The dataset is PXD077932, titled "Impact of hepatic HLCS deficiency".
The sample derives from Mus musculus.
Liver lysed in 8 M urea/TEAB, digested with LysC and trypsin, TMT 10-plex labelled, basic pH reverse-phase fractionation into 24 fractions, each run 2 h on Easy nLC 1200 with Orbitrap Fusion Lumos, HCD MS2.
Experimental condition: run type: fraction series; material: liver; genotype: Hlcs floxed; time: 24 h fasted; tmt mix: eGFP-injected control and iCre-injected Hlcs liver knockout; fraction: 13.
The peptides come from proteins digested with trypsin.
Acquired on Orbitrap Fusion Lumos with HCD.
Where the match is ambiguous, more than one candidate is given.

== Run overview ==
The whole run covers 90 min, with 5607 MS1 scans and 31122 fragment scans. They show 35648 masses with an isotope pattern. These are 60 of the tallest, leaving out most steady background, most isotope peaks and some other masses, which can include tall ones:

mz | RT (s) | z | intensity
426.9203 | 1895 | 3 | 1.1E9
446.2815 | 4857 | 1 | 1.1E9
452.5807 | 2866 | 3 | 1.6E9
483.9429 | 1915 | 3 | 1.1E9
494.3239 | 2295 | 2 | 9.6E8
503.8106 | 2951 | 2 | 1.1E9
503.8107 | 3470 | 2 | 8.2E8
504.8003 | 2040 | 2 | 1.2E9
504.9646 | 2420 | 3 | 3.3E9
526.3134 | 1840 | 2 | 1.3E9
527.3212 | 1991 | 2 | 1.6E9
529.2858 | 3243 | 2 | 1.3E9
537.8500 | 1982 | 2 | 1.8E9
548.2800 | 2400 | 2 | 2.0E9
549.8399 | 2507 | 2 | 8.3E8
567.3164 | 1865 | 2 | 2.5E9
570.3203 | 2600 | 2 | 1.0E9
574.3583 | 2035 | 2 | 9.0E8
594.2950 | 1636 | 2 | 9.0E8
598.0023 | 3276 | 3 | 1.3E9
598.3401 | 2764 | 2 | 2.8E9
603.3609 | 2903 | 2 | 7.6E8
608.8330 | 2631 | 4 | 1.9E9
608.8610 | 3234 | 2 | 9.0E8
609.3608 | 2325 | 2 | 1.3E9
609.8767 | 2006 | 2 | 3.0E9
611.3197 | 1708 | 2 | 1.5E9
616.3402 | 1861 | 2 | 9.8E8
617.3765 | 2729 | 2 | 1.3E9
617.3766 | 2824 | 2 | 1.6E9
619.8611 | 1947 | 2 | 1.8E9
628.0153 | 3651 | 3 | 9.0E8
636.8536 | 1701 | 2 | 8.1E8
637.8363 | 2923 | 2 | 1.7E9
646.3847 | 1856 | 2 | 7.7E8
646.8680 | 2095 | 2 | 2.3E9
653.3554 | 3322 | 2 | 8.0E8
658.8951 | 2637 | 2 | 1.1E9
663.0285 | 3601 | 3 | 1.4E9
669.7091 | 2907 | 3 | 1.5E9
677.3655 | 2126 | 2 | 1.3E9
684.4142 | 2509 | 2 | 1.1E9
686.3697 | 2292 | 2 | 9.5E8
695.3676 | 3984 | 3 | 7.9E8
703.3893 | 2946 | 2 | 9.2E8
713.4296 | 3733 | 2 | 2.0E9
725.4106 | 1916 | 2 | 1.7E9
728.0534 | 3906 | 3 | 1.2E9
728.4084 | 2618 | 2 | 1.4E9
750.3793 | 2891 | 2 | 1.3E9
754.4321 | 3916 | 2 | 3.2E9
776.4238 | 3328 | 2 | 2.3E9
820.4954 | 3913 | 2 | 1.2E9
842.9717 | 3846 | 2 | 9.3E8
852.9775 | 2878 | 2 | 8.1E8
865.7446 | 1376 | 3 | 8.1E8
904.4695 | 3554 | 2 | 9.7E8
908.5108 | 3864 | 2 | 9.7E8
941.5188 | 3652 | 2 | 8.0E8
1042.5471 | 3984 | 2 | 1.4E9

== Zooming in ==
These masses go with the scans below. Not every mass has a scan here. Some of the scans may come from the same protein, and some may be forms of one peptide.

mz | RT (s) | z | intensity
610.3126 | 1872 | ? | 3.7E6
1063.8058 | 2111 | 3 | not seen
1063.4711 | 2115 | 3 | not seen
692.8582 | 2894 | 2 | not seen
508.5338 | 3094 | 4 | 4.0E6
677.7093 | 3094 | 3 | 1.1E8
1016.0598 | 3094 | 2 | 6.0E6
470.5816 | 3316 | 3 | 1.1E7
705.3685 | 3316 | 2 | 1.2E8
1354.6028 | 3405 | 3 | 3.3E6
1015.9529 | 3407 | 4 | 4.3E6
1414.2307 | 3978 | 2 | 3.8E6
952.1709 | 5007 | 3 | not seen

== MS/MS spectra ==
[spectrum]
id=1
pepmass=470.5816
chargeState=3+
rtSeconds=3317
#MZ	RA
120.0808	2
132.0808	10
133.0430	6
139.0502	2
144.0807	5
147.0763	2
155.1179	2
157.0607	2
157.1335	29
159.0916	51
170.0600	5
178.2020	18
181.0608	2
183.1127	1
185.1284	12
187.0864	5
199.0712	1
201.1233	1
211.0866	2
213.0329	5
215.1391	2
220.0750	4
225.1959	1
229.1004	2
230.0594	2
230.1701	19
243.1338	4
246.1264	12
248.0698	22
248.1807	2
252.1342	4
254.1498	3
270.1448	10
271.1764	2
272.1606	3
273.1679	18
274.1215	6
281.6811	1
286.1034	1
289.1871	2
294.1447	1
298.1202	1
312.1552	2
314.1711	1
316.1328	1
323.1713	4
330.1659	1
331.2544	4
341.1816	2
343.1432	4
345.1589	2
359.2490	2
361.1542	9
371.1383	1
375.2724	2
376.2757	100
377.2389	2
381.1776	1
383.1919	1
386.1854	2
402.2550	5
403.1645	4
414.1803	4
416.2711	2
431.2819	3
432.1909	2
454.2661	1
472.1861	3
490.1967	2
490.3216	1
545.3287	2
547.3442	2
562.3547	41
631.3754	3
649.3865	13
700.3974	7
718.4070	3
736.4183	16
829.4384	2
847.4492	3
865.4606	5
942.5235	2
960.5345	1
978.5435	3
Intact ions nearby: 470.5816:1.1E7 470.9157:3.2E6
Explained peaks: 376.28 -> y1 +K(+229.16); 562.35 -> y2 +W; 281.68 -> y2^2; 649.39 -> y3 +S; 736.42 -> y4 +S; 865.46 -> y5 +E; 978.54 -> y6 +L; 185.13 -> b2 +AL; 272.16 -> b3 +S; 432.19 -> b4 +C(+57.02); 359.25 -> y1-NH3; 545.33 -> y2-NH3; 273.17 -> y2-NH3^2; 631.38 -> y3-H2O; 718.41 -> y4-H2O; 847.45 -> y5-H2O; 960.53 -> y6-H2O; 254.15 -> b3-H2O; 414.18 -> b4-H2O; 157.13 -> a2; 183.11 -> internal-LS-H2O; 201.12 -> internal-LS; 215.14 -> internal-LE-CO; 220.08 -> internal-SC(+57.02)-CO; 230.06 -> internal-SC(+57.02)-H2O; 243.13 -> internal-LE; 246.13 -> internal-C(+57.02)L-CO; 248.07 -> internal-SC(+57.02); 274.12 -> internal-C(+57.02)L; 312.16 -> internal-LES-H2O; 330.17 -> internal-LES; 343.14 -> internal-LSC(+57.02)-H2O; 361.15 -> internal-LSC(+57.02); 403.16 -> internal-C(+57.02)LE; 490.20 -> internal-SC(+57.02)LE; 133.04 -> immonium C(cam); 159.09 -> immonium W; 230.17 -> intact tag
Candidates, best first:
- ALSC(+57.02)LESSWK(+229.16) (firm, 99%)
Protein: Murinoglobulin-1 (Mug1, P28665) (or a close relative)

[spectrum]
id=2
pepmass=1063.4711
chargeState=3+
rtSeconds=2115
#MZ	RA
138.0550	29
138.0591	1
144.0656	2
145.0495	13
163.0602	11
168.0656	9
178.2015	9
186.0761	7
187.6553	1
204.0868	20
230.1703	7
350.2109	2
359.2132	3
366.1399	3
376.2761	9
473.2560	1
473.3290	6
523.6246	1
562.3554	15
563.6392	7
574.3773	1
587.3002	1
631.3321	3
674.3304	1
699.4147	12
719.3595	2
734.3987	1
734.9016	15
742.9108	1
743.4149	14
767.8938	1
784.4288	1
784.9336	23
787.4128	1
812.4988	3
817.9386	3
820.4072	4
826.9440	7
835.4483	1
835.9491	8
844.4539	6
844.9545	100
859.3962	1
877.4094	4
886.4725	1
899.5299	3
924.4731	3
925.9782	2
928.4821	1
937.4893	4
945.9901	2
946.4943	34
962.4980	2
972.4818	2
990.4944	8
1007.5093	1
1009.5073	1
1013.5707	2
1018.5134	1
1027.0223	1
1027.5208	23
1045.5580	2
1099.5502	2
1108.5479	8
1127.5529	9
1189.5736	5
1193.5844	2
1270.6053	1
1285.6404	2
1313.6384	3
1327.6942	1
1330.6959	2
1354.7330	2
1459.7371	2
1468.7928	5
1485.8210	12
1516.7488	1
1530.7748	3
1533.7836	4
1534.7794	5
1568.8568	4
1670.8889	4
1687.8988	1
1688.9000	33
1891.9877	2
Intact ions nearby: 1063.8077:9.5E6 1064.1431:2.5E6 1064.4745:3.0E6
Explained peaks: 376.28 -> y1 +K(+229.16); 562.36 -> y2 +W; 699.41 -> y3 +H; 350.21 -> y3^2; 812.50 -> y4 +I; 899.53 -> y5 +S; 1013.57 -> y6 +N; 359.21 -> b1 +(+229.16)-E; 473.26 -> b2 +N; 587.30 -> b3 +N; 674.33 -> b4 +S; 787.41 -> b5 +I; 924.47 -> b6 +H; 138.06 -> oxonium HexNAc fragment; 144.07 -> oxonium HexNAc fragment; 168.07 -> oxonium HexNAc-2H2O; 186.08 -> oxonium HexNAc-H2O; 204.09 -> oxonium HexNAc; 366.14 -> oxonium HexHexNAc; 563.64 -> Y1^3; 631.33 -> Y2^3; 743.41 -> Y0^2; 844.95 -> Y1^2; 946.49 -> Y2^2; 1027.52 -> Y3^2; 1108.55 -> Y4^2; 1189.57 -> Y5^2; 1485.82 -> Y0; 1688.90 -> Y1; 1891.99 -> Y2; 230.17 -> intact tag
Candidates, best first:
- (+229.16)-EN(+1702.58)NSIHWK(+229.16) (good, 90%)
Protein: Murinoglobulin-1 (Mug1, P28665)

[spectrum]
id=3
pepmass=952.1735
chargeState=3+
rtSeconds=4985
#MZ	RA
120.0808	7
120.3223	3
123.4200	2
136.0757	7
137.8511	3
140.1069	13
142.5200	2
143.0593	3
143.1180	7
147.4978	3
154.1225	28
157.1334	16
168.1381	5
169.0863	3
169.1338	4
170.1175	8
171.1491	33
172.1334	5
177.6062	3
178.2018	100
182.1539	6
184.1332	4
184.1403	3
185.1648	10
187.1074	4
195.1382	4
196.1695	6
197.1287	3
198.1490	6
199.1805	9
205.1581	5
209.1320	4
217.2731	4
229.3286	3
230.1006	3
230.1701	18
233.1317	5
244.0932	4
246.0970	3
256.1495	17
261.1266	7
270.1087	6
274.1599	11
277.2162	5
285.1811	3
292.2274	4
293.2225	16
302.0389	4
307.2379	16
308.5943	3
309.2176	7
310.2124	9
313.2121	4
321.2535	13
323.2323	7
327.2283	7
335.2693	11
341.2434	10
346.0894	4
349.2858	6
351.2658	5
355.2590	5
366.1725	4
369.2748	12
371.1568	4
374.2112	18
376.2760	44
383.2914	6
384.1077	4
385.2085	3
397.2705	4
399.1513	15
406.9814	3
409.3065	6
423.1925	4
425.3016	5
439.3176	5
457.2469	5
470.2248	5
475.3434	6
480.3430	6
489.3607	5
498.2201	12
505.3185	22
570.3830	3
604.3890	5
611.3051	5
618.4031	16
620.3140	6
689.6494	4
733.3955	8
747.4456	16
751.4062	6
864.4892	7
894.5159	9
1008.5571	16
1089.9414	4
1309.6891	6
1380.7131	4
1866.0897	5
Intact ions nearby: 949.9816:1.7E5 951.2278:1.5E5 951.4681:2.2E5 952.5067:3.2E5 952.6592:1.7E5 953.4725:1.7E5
Explained peaks: 376.28 -> y1 +K(+229.16); 505.32 -> y2 +E; 618.40 -> y3 +I; 747.45 -> y4 +E; 894.52 -> y5 +F; 1008.56 -> y6 +N; 1309.69 -> y9 +DSV; 1380.71 -> y10 +A; 261.13 -> b2 +M(+15.99)L; 374.21 -> b3 +I; 751.41 -> b6 +YTI; 864.49 -> b7 +L; 197.13 -> b2-CH4SO; 310.21 -> b3-CH4SO; 620.31 -> b5-H2O; 733.40 -> b6-H2O; 233.13 -> a2; 270.11 -> internal-PDG; 399.15 -> internal-PDGE; 498.22 -> internal-PDGEV; 611.31 -> internal-PDGEVI; 120.08 -> immonium F; 136.08 -> immonium Y; 230.17 -> intact tag
Candidates, best first:
- M(+15.99)LIYTILPDGEVIADSVNFEIEK(+229.16) (firm, 99%)
Protein: Murinoglobulin-1 (Mug1, P28665) (or a close relative)

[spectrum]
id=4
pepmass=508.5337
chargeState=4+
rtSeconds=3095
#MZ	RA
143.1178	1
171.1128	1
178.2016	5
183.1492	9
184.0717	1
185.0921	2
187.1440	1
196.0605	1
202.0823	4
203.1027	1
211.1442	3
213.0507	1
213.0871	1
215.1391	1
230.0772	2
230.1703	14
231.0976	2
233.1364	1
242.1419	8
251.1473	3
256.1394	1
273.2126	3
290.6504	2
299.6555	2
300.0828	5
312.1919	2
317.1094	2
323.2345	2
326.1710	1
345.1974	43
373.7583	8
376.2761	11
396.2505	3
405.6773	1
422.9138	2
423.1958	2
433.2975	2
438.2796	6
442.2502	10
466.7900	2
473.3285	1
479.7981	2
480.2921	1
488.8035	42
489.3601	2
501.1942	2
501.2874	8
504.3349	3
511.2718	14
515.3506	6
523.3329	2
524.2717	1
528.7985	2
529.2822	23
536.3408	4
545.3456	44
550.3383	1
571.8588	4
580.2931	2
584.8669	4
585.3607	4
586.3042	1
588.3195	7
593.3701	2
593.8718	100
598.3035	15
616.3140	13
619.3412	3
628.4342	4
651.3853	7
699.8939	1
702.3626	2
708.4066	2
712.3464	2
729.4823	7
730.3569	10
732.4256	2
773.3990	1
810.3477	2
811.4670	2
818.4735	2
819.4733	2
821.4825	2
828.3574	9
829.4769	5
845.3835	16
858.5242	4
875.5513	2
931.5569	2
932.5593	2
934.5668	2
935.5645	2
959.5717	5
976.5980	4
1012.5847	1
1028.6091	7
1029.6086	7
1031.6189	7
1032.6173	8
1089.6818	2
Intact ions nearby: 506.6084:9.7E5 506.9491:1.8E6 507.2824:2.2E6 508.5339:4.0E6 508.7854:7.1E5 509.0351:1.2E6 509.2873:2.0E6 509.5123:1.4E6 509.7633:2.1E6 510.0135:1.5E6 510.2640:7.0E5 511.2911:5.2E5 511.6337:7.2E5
Explained peaks: 376.28 -> y1 +K(+229.16); 323.23 -> y3^2 +IR; 373.76 -> y4^2 +T; 875.55 -> y5 +E; 438.28 -> y5^2; 976.60 -> y6 +T; 488.80 -> y6^2; 1089.68 -> y7 +L; 545.35 -> y7^2; 593.87 -> y8^2 +P; 396.25 -> y8^3; 651.39 -> y9^2 +D; 708.41 -> y10^2 +N; 345.20 -> b1 +(+229.16)-D; 442.25 -> b2 +P; 529.28 -> b3 +S; 616.31 -> b4 +S; 730.36 -> b5 +N; 845.38 -> b6 +D; 515.35 -> y2-NH3; 628.43 -> y3-NH3; 729.48 -> y4-NH3; 858.52 -> y5-NH3; 959.57 -> y6-NH3; 479.80 -> y6-H2O^2; 480.29 -> y6-NH3^2; 536.34 -> y7-H2O^2; 584.87 -> y8-H2O^2; 585.36 -> y8-NH3^2; 699.89 -> y10-NH3^2; 511.27 -> b3-H2O; 598.30 -> b4-H2O; 712.35 -> b5-H2O; 828.36 -> b6-NH3; 501.29 -> a3; 588.32 -> a4; 702.36 -> a5; 183.15 -> internal-PL-CO; 184.07 -> internal-SN-H2O; 185.09 -> internal-PS; 187.14 -> internal-LT-CO; 202.08 -> internal-SN; 203.10 -> internal-TE-CO; 211.14 -> internal-PL; 213.09 -> internal-DP; 215.14 -> internal-LT; 230.08 -> internal-ND; 231.10 -> internal-TE; 312.19 -> internal-PLT; 317.11 -> internal-SND; 326.17 -> internal-DPL; 501.19 -> internal-PSSND; 230.17 -> intact tag
Candidates, best first:
- (+229.16)-DPSSNDPLTETIRK(+229.16) (firm, 99%)
Protein: Murinoglobulin-1 (Mug1, P28665)

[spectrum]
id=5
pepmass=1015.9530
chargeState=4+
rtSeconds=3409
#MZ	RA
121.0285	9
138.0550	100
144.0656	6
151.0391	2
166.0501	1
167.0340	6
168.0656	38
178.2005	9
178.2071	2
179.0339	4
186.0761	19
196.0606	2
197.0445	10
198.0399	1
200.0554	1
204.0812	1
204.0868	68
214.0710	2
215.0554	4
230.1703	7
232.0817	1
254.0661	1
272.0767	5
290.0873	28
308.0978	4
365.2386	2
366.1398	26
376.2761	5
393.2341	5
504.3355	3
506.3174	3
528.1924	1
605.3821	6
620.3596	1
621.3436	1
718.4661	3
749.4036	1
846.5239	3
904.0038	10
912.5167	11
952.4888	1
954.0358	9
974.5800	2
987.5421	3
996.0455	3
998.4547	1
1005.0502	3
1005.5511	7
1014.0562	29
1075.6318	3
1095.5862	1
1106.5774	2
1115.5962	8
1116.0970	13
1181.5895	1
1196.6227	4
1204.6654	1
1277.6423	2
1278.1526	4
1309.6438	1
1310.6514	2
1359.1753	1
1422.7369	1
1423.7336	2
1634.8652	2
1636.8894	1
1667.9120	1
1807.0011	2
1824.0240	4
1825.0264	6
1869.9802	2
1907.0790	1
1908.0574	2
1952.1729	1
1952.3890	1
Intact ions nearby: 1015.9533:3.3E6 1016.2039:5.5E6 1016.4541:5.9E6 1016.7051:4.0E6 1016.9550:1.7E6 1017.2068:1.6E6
Explained peaks: 376.28 -> y1 +K(+229.16); 504.34 -> y2 +Q; 605.38 -> y3 +T; 718.47 -> y4 +L; 846.52 -> y5 +Q; 974.58 -> y6 +Q; 1075.63 -> y7 +T; 1204.67 -> y8 +E; 393.23 -> b1 +(+229.16)-Y; 506.32 -> b2 +L; 620.36 -> b3 +N; 749.40 -> b4 +E; 1106.58 -> b7 +TQQ; 365.24 -> a1; 138.06 -> oxonium HexNAc fragment; 144.07 -> oxonium HexNAc fragment; 168.07 -> oxonium HexNAc-2H2O; 186.08 -> oxonium HexNAc-H2O; 204.09 -> oxonium HexNAc; 290.09 -> oxonium NeuGc-H2O; 308.10 -> oxonium NeuGc; 366.14 -> oxonium HexHexNAc; 528.19 -> oxonium Hex2HexNAc; 912.52 -> Y0^2; 1014.06 -> Y1^2; 1115.60 -> Y2^2; 1196.62 -> Y3^2; 1277.64 -> Y4^2; 1824.02 -> Y0; 230.17 -> intact tag; 1116.10 -> Y2^2 iso1; 1278.15 -> Y4^2 iso1; 1825.03 -> Y0 iso1
Candidates, best first:
- (+229.16)-YLN(+2236.76)ETQQLTQK(+229.16) (good, 90%)
Protein: Murinoglobulin-1 (Mug1, P28665)

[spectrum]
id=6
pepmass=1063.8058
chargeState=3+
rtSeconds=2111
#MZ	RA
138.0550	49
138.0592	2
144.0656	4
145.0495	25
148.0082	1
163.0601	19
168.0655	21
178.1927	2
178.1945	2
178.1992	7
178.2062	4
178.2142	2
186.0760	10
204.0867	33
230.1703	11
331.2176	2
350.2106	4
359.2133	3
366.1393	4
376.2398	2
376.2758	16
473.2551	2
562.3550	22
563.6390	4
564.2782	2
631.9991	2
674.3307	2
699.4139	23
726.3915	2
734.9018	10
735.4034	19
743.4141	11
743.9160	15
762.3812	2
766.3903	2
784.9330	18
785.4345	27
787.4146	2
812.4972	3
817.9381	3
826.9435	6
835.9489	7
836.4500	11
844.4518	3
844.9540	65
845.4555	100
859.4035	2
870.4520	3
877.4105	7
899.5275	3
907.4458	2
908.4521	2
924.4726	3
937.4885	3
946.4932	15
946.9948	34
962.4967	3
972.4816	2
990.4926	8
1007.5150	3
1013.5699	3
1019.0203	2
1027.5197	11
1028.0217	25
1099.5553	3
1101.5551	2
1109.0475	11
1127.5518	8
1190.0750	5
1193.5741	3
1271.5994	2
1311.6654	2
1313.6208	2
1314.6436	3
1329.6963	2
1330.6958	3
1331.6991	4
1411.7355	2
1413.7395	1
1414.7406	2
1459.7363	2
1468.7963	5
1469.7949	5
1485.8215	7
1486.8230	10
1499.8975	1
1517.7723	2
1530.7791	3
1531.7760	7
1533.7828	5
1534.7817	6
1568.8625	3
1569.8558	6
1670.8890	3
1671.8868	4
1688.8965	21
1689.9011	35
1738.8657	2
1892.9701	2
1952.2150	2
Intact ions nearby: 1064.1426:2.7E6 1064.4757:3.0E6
Explained peaks: 376.28 -> y1 +K(+229.16); 562.36 -> y2 +W; 699.41 -> y3 +H; 350.21 -> y3^2; 812.50 -> y4 +I; 899.53 -> y5 +S; 1013.57 -> y6 +N; 359.21 -> b1 +(+229.16)-E; 473.26 -> b2 +N; 674.33 -> b4 +NS; 787.41 -> b5 +I; 924.47 -> b6 +H; 907.45 -> b6-NH3; 331.22 -> a1; 138.06 -> oxonium HexNAc fragment; 144.07 -> oxonium HexNAc fragment; 168.07 -> oxonium HexNAc-2H2O; 186.08 -> oxonium HexNAc-H2O; 204.09 -> oxonium HexNAc; 366.14 -> oxonium HexHexNAc; 563.64 -> Y1^3; 743.41 -> Y0^2; 844.95 -> Y1^2; 946.49 -> Y2^2; 1027.52 -> Y3^2; 1485.82 -> Y0; 1688.90 -> Y1; 230.17 -> intact tag; 743.92 -> Y0^2 iso1; 845.46 -> Y1^2 iso1; 908.45 -> b6-NH3 iso1; 946.99 -> Y2^2 iso1; 1028.02 -> Y3^2 iso1; 1486.82 -> Y0 iso1; 1689.90 -> Y1 iso1
Candidates, best first:
- (+229.16)-EN(+1702.58)NSIHWK(+229.16) selected as M+1 (good, 90%)
Protein: Murinoglobulin-1 (Mug1, P28665)

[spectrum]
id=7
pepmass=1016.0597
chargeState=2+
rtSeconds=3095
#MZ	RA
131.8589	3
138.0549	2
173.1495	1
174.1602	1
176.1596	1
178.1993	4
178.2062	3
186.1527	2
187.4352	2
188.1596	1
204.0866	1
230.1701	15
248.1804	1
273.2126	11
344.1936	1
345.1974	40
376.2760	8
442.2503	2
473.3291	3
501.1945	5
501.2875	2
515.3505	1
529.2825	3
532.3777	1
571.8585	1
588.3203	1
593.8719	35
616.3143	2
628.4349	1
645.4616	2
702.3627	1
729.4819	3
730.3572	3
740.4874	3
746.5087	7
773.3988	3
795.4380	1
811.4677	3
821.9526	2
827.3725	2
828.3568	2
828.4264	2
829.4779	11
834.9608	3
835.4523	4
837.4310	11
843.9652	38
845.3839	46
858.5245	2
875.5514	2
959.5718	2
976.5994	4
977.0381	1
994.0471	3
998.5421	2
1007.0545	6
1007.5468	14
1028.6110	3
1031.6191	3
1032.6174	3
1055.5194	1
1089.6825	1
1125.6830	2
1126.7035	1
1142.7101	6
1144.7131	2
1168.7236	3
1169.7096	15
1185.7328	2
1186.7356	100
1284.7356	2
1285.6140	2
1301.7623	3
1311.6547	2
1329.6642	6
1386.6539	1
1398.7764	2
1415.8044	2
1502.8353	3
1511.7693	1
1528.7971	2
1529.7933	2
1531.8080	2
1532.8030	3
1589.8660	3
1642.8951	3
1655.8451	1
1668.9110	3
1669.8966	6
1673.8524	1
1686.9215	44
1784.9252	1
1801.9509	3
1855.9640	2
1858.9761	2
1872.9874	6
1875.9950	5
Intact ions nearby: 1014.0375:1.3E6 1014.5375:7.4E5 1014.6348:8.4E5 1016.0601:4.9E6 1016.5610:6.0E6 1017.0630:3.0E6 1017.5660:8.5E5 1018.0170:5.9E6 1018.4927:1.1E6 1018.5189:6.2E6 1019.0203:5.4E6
Same neutral mass as scan 4, at another charge and at about the same time. Recurring here: scan 4's b4, b5, b6, y1, y5, y6, y7 and y8^2.
Explained peaks: 376.28 -> y1 +K(+229.16); 532.38 -> y2 +R; 645.46 -> y3 +I; 746.51 -> y4 +T; 875.55 -> y5 +E; 976.60 -> y6 +T; 1089.68 -> y7 +L; 1186.74 -> y8 +P; 593.87 -> y8^2; 1301.76 -> y9 +D; 1415.80 -> y10 +N; 1502.84 -> y11 +S; 1589.87 -> y12 +S; 795.44 -> y12^2; 1686.92 -> y13 +P; 843.97 -> y13^2; 345.20 -> b1 +(+229.16)-D; 442.25 -> b2 +P; 529.28 -> b3 +S; 616.31 -> b4 +S; 730.36 -> b5 +N; 845.38 -> b6 +D; 1055.52 -> b8 +PL; 1285.61 -> b10 +TE; 1386.65 -> b11 +T; 1655.85 -> b13 +IR; 828.43 -> b13^2; 515.35 -> y2-NH3; 628.43 -> y3-NH3; 729.48 -> y4-NH3; 858.52 -> y5-NH3; 959.57 -> y6-NH3; 1168.72 -> y8-H2O; 1169.71 -> y8-NH3; 1284.74 -> y9-NH3; 1398.78 -> y10-NH3; 1668.91 -> y13-H2O; 1669.90 -> y13-NH3; 834.96 -> y13-H2O^2; 835.45 -> y13-NH3^2; 827.37 -> b6-H2O; 828.36 -> b6-NH3; 501.29 -> a3; 588.32 -> a4; 702.36 -> a5; 1007.05 -> precursor-H2O^2; 1007.55 -> precursor-NH3^2; 501.19 -> internal-PSSND; 230.17 -> intact tag
Candidates, best first:
- (+229.16)-DPSSNDPLTETIRK(+229.16) (firm, 99%)
Protein: Murinoglobulin-1 (Mug1, P28665)

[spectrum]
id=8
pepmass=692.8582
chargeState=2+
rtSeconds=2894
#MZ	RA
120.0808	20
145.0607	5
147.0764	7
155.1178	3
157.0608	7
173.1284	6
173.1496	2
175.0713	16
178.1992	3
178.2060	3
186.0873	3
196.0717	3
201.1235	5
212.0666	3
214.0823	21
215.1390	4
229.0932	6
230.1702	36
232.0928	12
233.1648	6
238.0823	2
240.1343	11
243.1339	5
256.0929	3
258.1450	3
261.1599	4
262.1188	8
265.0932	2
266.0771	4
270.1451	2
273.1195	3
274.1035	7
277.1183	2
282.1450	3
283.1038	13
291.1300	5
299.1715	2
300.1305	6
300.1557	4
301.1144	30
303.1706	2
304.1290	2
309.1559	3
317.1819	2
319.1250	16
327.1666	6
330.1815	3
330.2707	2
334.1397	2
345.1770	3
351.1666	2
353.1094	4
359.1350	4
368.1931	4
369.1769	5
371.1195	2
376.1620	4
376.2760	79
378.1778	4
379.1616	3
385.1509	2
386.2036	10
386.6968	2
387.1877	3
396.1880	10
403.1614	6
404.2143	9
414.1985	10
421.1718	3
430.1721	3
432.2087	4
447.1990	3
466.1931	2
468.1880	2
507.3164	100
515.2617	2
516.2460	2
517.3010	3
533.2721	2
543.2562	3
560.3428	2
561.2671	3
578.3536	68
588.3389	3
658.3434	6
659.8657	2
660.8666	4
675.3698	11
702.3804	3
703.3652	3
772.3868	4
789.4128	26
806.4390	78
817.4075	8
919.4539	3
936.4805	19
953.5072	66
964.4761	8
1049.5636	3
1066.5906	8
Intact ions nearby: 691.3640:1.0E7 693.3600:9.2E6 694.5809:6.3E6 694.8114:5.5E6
Explained peaks: 376.28 -> y1 +K(+229.16); 507.32 -> y2 +M; 578.35 -> y3 +A; 806.44 -> y5 +NN; 953.51 -> y6 +F; 1066.59 -> y7 +L; 175.07 -> b2 +SS; 232.09 -> b3 +G; 319.13 -> b4 +S; 432.21 -> b5 +L; 560.34 -> y3-H2O; 675.37 -> y4-NH3; 789.41 -> y5-NH3; 936.48 -> y6-NH3; 1049.56 -> y7-NH3; 157.06 -> b2-H2O; 214.08 -> b3-H2O; 301.11 -> b4-H2O; 414.20 -> b5-H2O; 561.27 -> b6-H2O; 147.08 -> a2; 291.13 -> a4; 404.21 -> a5; 145.06 -> internal-SG; 173.13 -> internal-SL-CO; 186.09 -> internal-NA; 201.12 -> internal-SL; 229.09 -> internal-NN; 233.16 -> internal-LF-CO; 240.13 -> internal-GSL-H2O; 258.15 -> internal-GSL; 261.16 -> internal-LF; 262.12 -> internal-FN; 300.13 -> internal-NNA; 345.18 -> internal-SGSL; 376.16 -> internal-FNN; 447.20 -> internal-FNNA; 120.08 -> immonium F; 230.17 -> intact tag
Candidates, best first:
- SSGSLFNNAMK(+229.16) (firm, 99%)
Protein: Murinoglobulin-1 (Mug1, P28665)

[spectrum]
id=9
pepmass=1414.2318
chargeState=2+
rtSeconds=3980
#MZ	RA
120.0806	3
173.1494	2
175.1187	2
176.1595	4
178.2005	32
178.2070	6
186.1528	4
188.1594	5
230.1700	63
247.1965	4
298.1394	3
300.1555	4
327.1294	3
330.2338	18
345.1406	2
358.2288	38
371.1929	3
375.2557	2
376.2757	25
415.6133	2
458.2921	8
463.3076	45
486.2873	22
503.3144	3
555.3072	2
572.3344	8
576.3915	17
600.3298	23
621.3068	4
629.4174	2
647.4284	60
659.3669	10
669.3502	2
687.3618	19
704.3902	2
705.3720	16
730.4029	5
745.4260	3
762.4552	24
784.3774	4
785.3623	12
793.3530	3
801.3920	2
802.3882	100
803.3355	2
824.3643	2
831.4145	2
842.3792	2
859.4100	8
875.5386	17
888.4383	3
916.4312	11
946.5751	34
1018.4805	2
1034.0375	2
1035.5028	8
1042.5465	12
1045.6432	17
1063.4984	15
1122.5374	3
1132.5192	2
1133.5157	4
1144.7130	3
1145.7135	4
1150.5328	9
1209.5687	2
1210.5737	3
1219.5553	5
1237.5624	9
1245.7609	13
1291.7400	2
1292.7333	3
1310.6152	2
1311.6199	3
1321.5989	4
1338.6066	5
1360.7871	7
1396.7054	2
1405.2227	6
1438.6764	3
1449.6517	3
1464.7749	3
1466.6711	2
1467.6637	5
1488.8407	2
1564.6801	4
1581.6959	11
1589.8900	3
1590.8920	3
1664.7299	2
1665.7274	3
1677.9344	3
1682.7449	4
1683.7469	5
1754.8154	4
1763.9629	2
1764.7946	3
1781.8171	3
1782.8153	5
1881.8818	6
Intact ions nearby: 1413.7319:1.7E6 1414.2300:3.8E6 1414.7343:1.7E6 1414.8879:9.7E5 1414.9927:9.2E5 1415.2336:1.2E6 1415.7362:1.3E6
Explained peaks: 376.28 -> y1 +K(+229.16); 463.31 -> y2 +S; 576.39 -> y3 +L; 647.43 -> y4 +A; 762.46 -> y5 +D; 875.54 -> y6 +L; 946.58 -> y7 +A; 1045.64 -> y8 +V; 1144.71 -> y9 +V; 1245.76 -> y10 +T; 1360.79 -> y11 +D; 1488.84 -> y12 +Q; 1589.89 -> y13 +T; 1763.96 -> y15 +SS; 358.23 -> b1 +(+229.16)-Q; 486.29 -> b2 +Q; 600.33 -> b3 +N; 687.36 -> b4 +S; 802.39 -> b5 +N(+0.98); 859.41 -> b6 +G; 916.43 -> b7 +G; 1063.50 -> b8 +F; 1150.53 -> b9 +S; 1237.56 -> b10 +S; 1338.61 -> b11 +T; 1466.67 -> b12 +Q; 1581.70 -> b13 +D; 1682.74 -> b14 +T; 1781.82 -> b15 +V; 629.42 -> y4-H2O; 745.43 -> y5-NH3; 669.35 -> b4-H2O; 784.38 -> b5-H2O; 785.36 -> b5-NH3; 842.38 -> b6-NH3; 1132.52 -> b9-H2O; 1219.56 -> b10-H2O; 1449.65 -> b12-NH3; 1564.68 -> b13-NH3; 1664.73 -> b14-H2O; 1665.73 -> b14-NH3; 1764.79 -> b15-NH3; 330.23 -> a1; 458.29 -> a2; 572.33 -> a3; 659.37 -> a4; 831.41 -> a6; 888.44 -> a7; 1035.50 -> a8; 1122.54 -> a9; 1209.57 -> a10; 1310.62 -> a11; 1438.68 -> a12; 1405.22 -> precursor-NH3^2; 300.16 -> internal-ALD; 327.13 -> internal-TQD-H2O; 345.14 -> internal-TQD; 371.19 -> internal-ALDA; 120.08 -> immonium F; 230.17 -> intact tag; 1133.52 -> b9-H2O iso1; 1145.71 -> y9 iso1; 1210.57 -> a10 iso1; 1311.62 -> a11 iso1; 1467.66 -> b12 iso1; 1590.89 -> y13 iso1; 1683.75 -> b14 iso1; 1782.82 -> b15 iso1
Candidates, best first:
- (+229.16)-QQNSN(+0.98)GGFSSTQDTVVALDALSK(+229.16) selected as M+1 (good, 90%)
Protein: Murinoglobulin-1 (Mug1, P28665) (or a close relative)

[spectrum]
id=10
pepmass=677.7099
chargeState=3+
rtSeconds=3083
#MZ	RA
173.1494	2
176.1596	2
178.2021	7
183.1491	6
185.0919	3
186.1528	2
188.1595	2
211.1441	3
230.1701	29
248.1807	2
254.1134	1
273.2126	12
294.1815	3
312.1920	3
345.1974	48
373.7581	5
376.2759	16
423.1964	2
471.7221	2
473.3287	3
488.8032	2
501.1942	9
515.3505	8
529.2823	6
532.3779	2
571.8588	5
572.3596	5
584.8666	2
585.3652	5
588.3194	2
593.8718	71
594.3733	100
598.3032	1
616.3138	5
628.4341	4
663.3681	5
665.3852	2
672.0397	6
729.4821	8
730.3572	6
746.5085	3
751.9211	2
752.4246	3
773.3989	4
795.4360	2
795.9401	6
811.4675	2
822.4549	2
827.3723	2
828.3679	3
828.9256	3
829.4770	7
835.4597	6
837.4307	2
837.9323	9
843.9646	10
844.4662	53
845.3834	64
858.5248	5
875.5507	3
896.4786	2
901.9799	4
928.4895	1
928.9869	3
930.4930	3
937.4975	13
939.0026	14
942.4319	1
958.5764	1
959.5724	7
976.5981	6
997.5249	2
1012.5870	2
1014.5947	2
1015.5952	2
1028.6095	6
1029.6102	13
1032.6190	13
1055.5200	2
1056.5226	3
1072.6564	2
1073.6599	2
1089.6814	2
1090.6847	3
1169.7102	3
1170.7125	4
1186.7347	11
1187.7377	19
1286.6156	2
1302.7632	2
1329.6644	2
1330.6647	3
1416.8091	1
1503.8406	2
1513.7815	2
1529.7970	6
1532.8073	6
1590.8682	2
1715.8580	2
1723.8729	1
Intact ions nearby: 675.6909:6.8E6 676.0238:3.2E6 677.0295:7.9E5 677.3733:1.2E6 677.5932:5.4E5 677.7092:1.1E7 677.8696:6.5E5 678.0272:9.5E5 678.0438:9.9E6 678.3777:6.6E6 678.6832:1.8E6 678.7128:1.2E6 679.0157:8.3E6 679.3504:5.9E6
The same neutral mass as scan 4, in a different charge state and at about the same time. The peaks in common include that scan's b6, y1, y4^2, y5, y6, y6^2, y7 and y8^2.
Explained peaks: 376.28 -> y1 +K(+229.16); 532.38 -> y2 +R; 746.51 -> y4 +TI; 373.76 -> y4^2; 875.55 -> y5 +E; 976.60 -> y6 +T; 488.80 -> y6^2; 1089.68 -> y7 +L; 1186.73 -> y8 +P; 593.87 -> y8^2; 751.92 -> y11^2 +SND; 795.44 -> y12^2 +S; 843.96 -> y13^2 +P; 345.20 -> b1 +(+229.16)-D; 529.28 -> b3 +PS; 616.31 -> b4 +S; 730.36 -> b5 +N; 845.38 -> b6 +D; 942.43 -> b7 +P; 1055.52 -> b8 +L; 515.35 -> y2-NH3; 628.43 -> y3-NH3; 729.48 -> y4-NH3; 858.52 -> y5-NH3; 959.57 -> y6-NH3; 1072.66 -> y7-NH3; 1169.71 -> y8-NH3; 584.87 -> y8-H2O^2; 598.30 -> b4-H2O; 827.37 -> b6-H2O; 588.32 -> a4; 672.04 -> precursor-NH3^3; 183.15 -> internal-PL-CO; 185.09 -> internal-PS; 211.14 -> internal-PL; 294.18 -> internal-PLT-H2O; 312.19 -> internal-PLT; 501.19 -> internal-PSSND; 230.17 -> intact tag; 594.37 -> y8^2 iso1; 1073.66 -> y7-NH3 iso1; 1170.71 -> y8-NH3 iso1
Candidates, best first:
- (+229.16)-DPSSNDPLTETIRK(+229.16) (firm, 99%)
Protein: Murinoglobulin-1 (Mug1, P28665)

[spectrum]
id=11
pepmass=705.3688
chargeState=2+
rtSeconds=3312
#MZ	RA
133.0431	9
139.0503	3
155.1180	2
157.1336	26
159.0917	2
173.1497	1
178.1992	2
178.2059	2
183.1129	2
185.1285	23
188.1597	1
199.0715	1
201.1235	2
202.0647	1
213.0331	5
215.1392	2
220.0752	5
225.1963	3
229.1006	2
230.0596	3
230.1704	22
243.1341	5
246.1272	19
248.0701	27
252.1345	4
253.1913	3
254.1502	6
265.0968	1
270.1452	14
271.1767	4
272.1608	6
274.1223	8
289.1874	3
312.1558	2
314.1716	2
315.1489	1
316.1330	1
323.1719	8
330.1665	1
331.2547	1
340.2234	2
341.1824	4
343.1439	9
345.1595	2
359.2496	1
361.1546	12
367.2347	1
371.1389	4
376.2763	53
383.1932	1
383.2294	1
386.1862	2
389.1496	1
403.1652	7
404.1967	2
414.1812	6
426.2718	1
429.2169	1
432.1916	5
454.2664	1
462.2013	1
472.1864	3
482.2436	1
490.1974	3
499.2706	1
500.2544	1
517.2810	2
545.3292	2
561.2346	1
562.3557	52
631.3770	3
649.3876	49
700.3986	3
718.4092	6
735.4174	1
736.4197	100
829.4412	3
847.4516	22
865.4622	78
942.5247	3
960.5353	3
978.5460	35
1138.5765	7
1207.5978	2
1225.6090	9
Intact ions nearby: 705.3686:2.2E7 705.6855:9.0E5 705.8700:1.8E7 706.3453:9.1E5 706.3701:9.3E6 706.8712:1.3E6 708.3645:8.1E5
Same neutral mass as scan 1, at another charge and at about the same time. The peaks in common include scan 1's b3, b4, y1, y2, y3, y4, y5 and y6.
Explained peaks: 376.28 -> y1 +K(+229.16); 562.36 -> y2 +W; 649.39 -> y3 +S; 736.42 -> y4 +S; 865.46 -> y5 +E; 978.55 -> y6 +L; 1138.58 -> y7 +C(+57.02); 1225.61 -> y8 +S; 185.13 -> b2 +AL; 272.16 -> b3 +S; 432.19 -> b4 +C(+57.02); 359.25 -> y1-NH3; 545.33 -> y2-NH3; 631.38 -> y3-H2O; 718.41 -> y4-H2O; 847.45 -> y5-H2O; 960.54 -> y6-H2O; 1207.60 -> y8-H2O; 254.15 -> b3-H2O; 414.18 -> b4-H2O; 157.13 -> a2; 404.20 -> a4; 183.11 -> internal-LS-H2O; 201.12 -> internal-LS; 215.14 -> internal-LE-CO; 220.08 -> internal-SC(+57.02)-CO; 230.06 -> internal-SC(+57.02)-H2O; 243.13 -> internal-LE; 246.13 -> internal-C(+57.02)L-CO; 248.07 -> internal-SC(+57.02); 274.12 -> internal-C(+57.02)L; 312.16 -> internal-LES-H2O; 330.17 -> internal-LES; 343.14 -> internal-LSC(+57.02)-H2O; 361.15 -> internal-LSC(+57.02); 403.17 -> internal-C(+57.02)LE; 490.20 -> internal-SC(+57.02)LE; 133.04 -> immonium C(cam); 159.09 -> immonium W; 230.17 -> intact tag
Candidates, best first:
- ALSC(+57.02)LESSWK(+229.16) (firm, 99%)
Protein: Murinoglobulin-1 (Mug1, P28665) (or a close relative)

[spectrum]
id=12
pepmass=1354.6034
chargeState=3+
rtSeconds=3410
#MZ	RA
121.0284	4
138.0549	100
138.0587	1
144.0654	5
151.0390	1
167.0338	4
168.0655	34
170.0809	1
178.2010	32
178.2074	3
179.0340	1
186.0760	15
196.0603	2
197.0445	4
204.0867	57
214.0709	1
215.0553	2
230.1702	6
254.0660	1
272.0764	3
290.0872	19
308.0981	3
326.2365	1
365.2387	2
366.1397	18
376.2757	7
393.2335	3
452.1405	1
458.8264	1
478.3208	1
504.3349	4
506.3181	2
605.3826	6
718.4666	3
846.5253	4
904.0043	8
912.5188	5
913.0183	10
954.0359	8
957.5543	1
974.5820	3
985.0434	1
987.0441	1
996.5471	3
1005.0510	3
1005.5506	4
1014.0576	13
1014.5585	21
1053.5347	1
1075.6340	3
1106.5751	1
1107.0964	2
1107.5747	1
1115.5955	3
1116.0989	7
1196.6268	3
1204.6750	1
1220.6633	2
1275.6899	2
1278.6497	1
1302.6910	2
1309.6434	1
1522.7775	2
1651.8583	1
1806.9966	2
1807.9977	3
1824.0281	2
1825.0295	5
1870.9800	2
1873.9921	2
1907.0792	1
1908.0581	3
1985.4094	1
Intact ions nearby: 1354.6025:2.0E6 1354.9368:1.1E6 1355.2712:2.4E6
Explained peaks: 376.28 -> y1 +K(+229.16); 504.33 -> y2 +Q; 605.38 -> y3 +T; 718.47 -> y4 +L; 846.53 -> y5 +Q; 974.58 -> y6 +Q; 1075.63 -> y7 +T; 1204.68 -> y8 +E; 393.23 -> b1 +(+229.16)-Y; 506.32 -> b2 +L; 1106.58 -> b7; 957.55 -> y6-NH3; 1302.69 -> b9-H2O; 365.24 -> a1; 478.32 -> a2; 138.05 -> oxonium HexNAc fragment; 144.07 -> oxonium HexNAc fragment; 168.07 -> oxonium HexNAc-2H2O; 186.08 -> oxonium HexNAc-H2O; 204.09 -> oxonium HexNAc; 290.09 -> oxonium NeuGc-H2O; 308.10 -> oxonium NeuGc; 366.14 -> oxonium HexHexNAc; 912.52 -> Y0^2; 1014.06 -> Y1^2; 1115.60 -> Y2^2; 1196.63 -> Y3^2; 1824.03 -> Y0; 230.17 -> intact tag; 913.02 -> Y0^2 iso1; 1014.56 -> Y1^2 iso1; 1107.57 -> b7 iso1; 1116.10 -> Y2^2 iso1; 1825.03 -> Y0 iso1
Candidates, best first:
- (+229.16)-YLN(+2236.76)ETQQLTQK(+229.16) selected as M+1 (good, 90%)
Protein: Murinoglobulin-1 (Mug1, P28665)

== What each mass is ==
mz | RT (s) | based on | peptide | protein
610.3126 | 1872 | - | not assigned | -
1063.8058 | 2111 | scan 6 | (+229.16)-EN(+1702.58)NSIHWK(+229.16) selected as M+1 | Mug1
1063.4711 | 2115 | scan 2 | (+229.16)-EN(+1702.58)NSIHWK(+229.16) | Mug1
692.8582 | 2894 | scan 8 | SSGSLFNNAMK(+229.16) | Mug1
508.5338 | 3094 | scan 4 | (+229.16)-DPSSNDPLTETIRK(+229.16) | Mug1
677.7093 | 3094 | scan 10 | (+229.16)-DPSSNDPLTETIRK(+229.16) | Mug1
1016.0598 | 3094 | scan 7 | (+229.16)-DPSSNDPLTETIRK(+229.16) | Mug1
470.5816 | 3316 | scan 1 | ALSC(+57.02)LESSWK(+229.16) | Mug1 (or a close relative)
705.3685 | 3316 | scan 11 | ALSC(+57.02)LESSWK(+229.16) | Mug1 (or a close relative)
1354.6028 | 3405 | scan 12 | (+229.16)-YLN(+2236.76)ETQQLTQK(+229.16) selected as M+1 | Mug1
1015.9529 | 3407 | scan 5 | (+229.16)-YLN(+2236.76)ETQQLTQK(+229.16) | Mug1
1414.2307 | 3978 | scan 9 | (+229.16)-QQNSN(+0.98)GGFSSTQDTVVALDALSK(+229.16) selected as M+1 | Mug1 (or a close relative)
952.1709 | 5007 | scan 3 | M(+15.99)LIYTILPDGEVIADSVNFEIEK(+229.16) | Mug1 (or a close relative)

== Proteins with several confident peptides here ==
- Scans 1, 2, 3, 4, 5, 6, 7, 8, 9, 10, 11 and 12: 7 peptides of Murinoglobulin-1 (Mug1, P28665). These scans cover residues 532-554, 722-735, 991-1001, 1084-1094, 1126-1135, 1179-1186 and 1243-1265 of its 1476 residues. 3 of the peptides could also come from a close relative.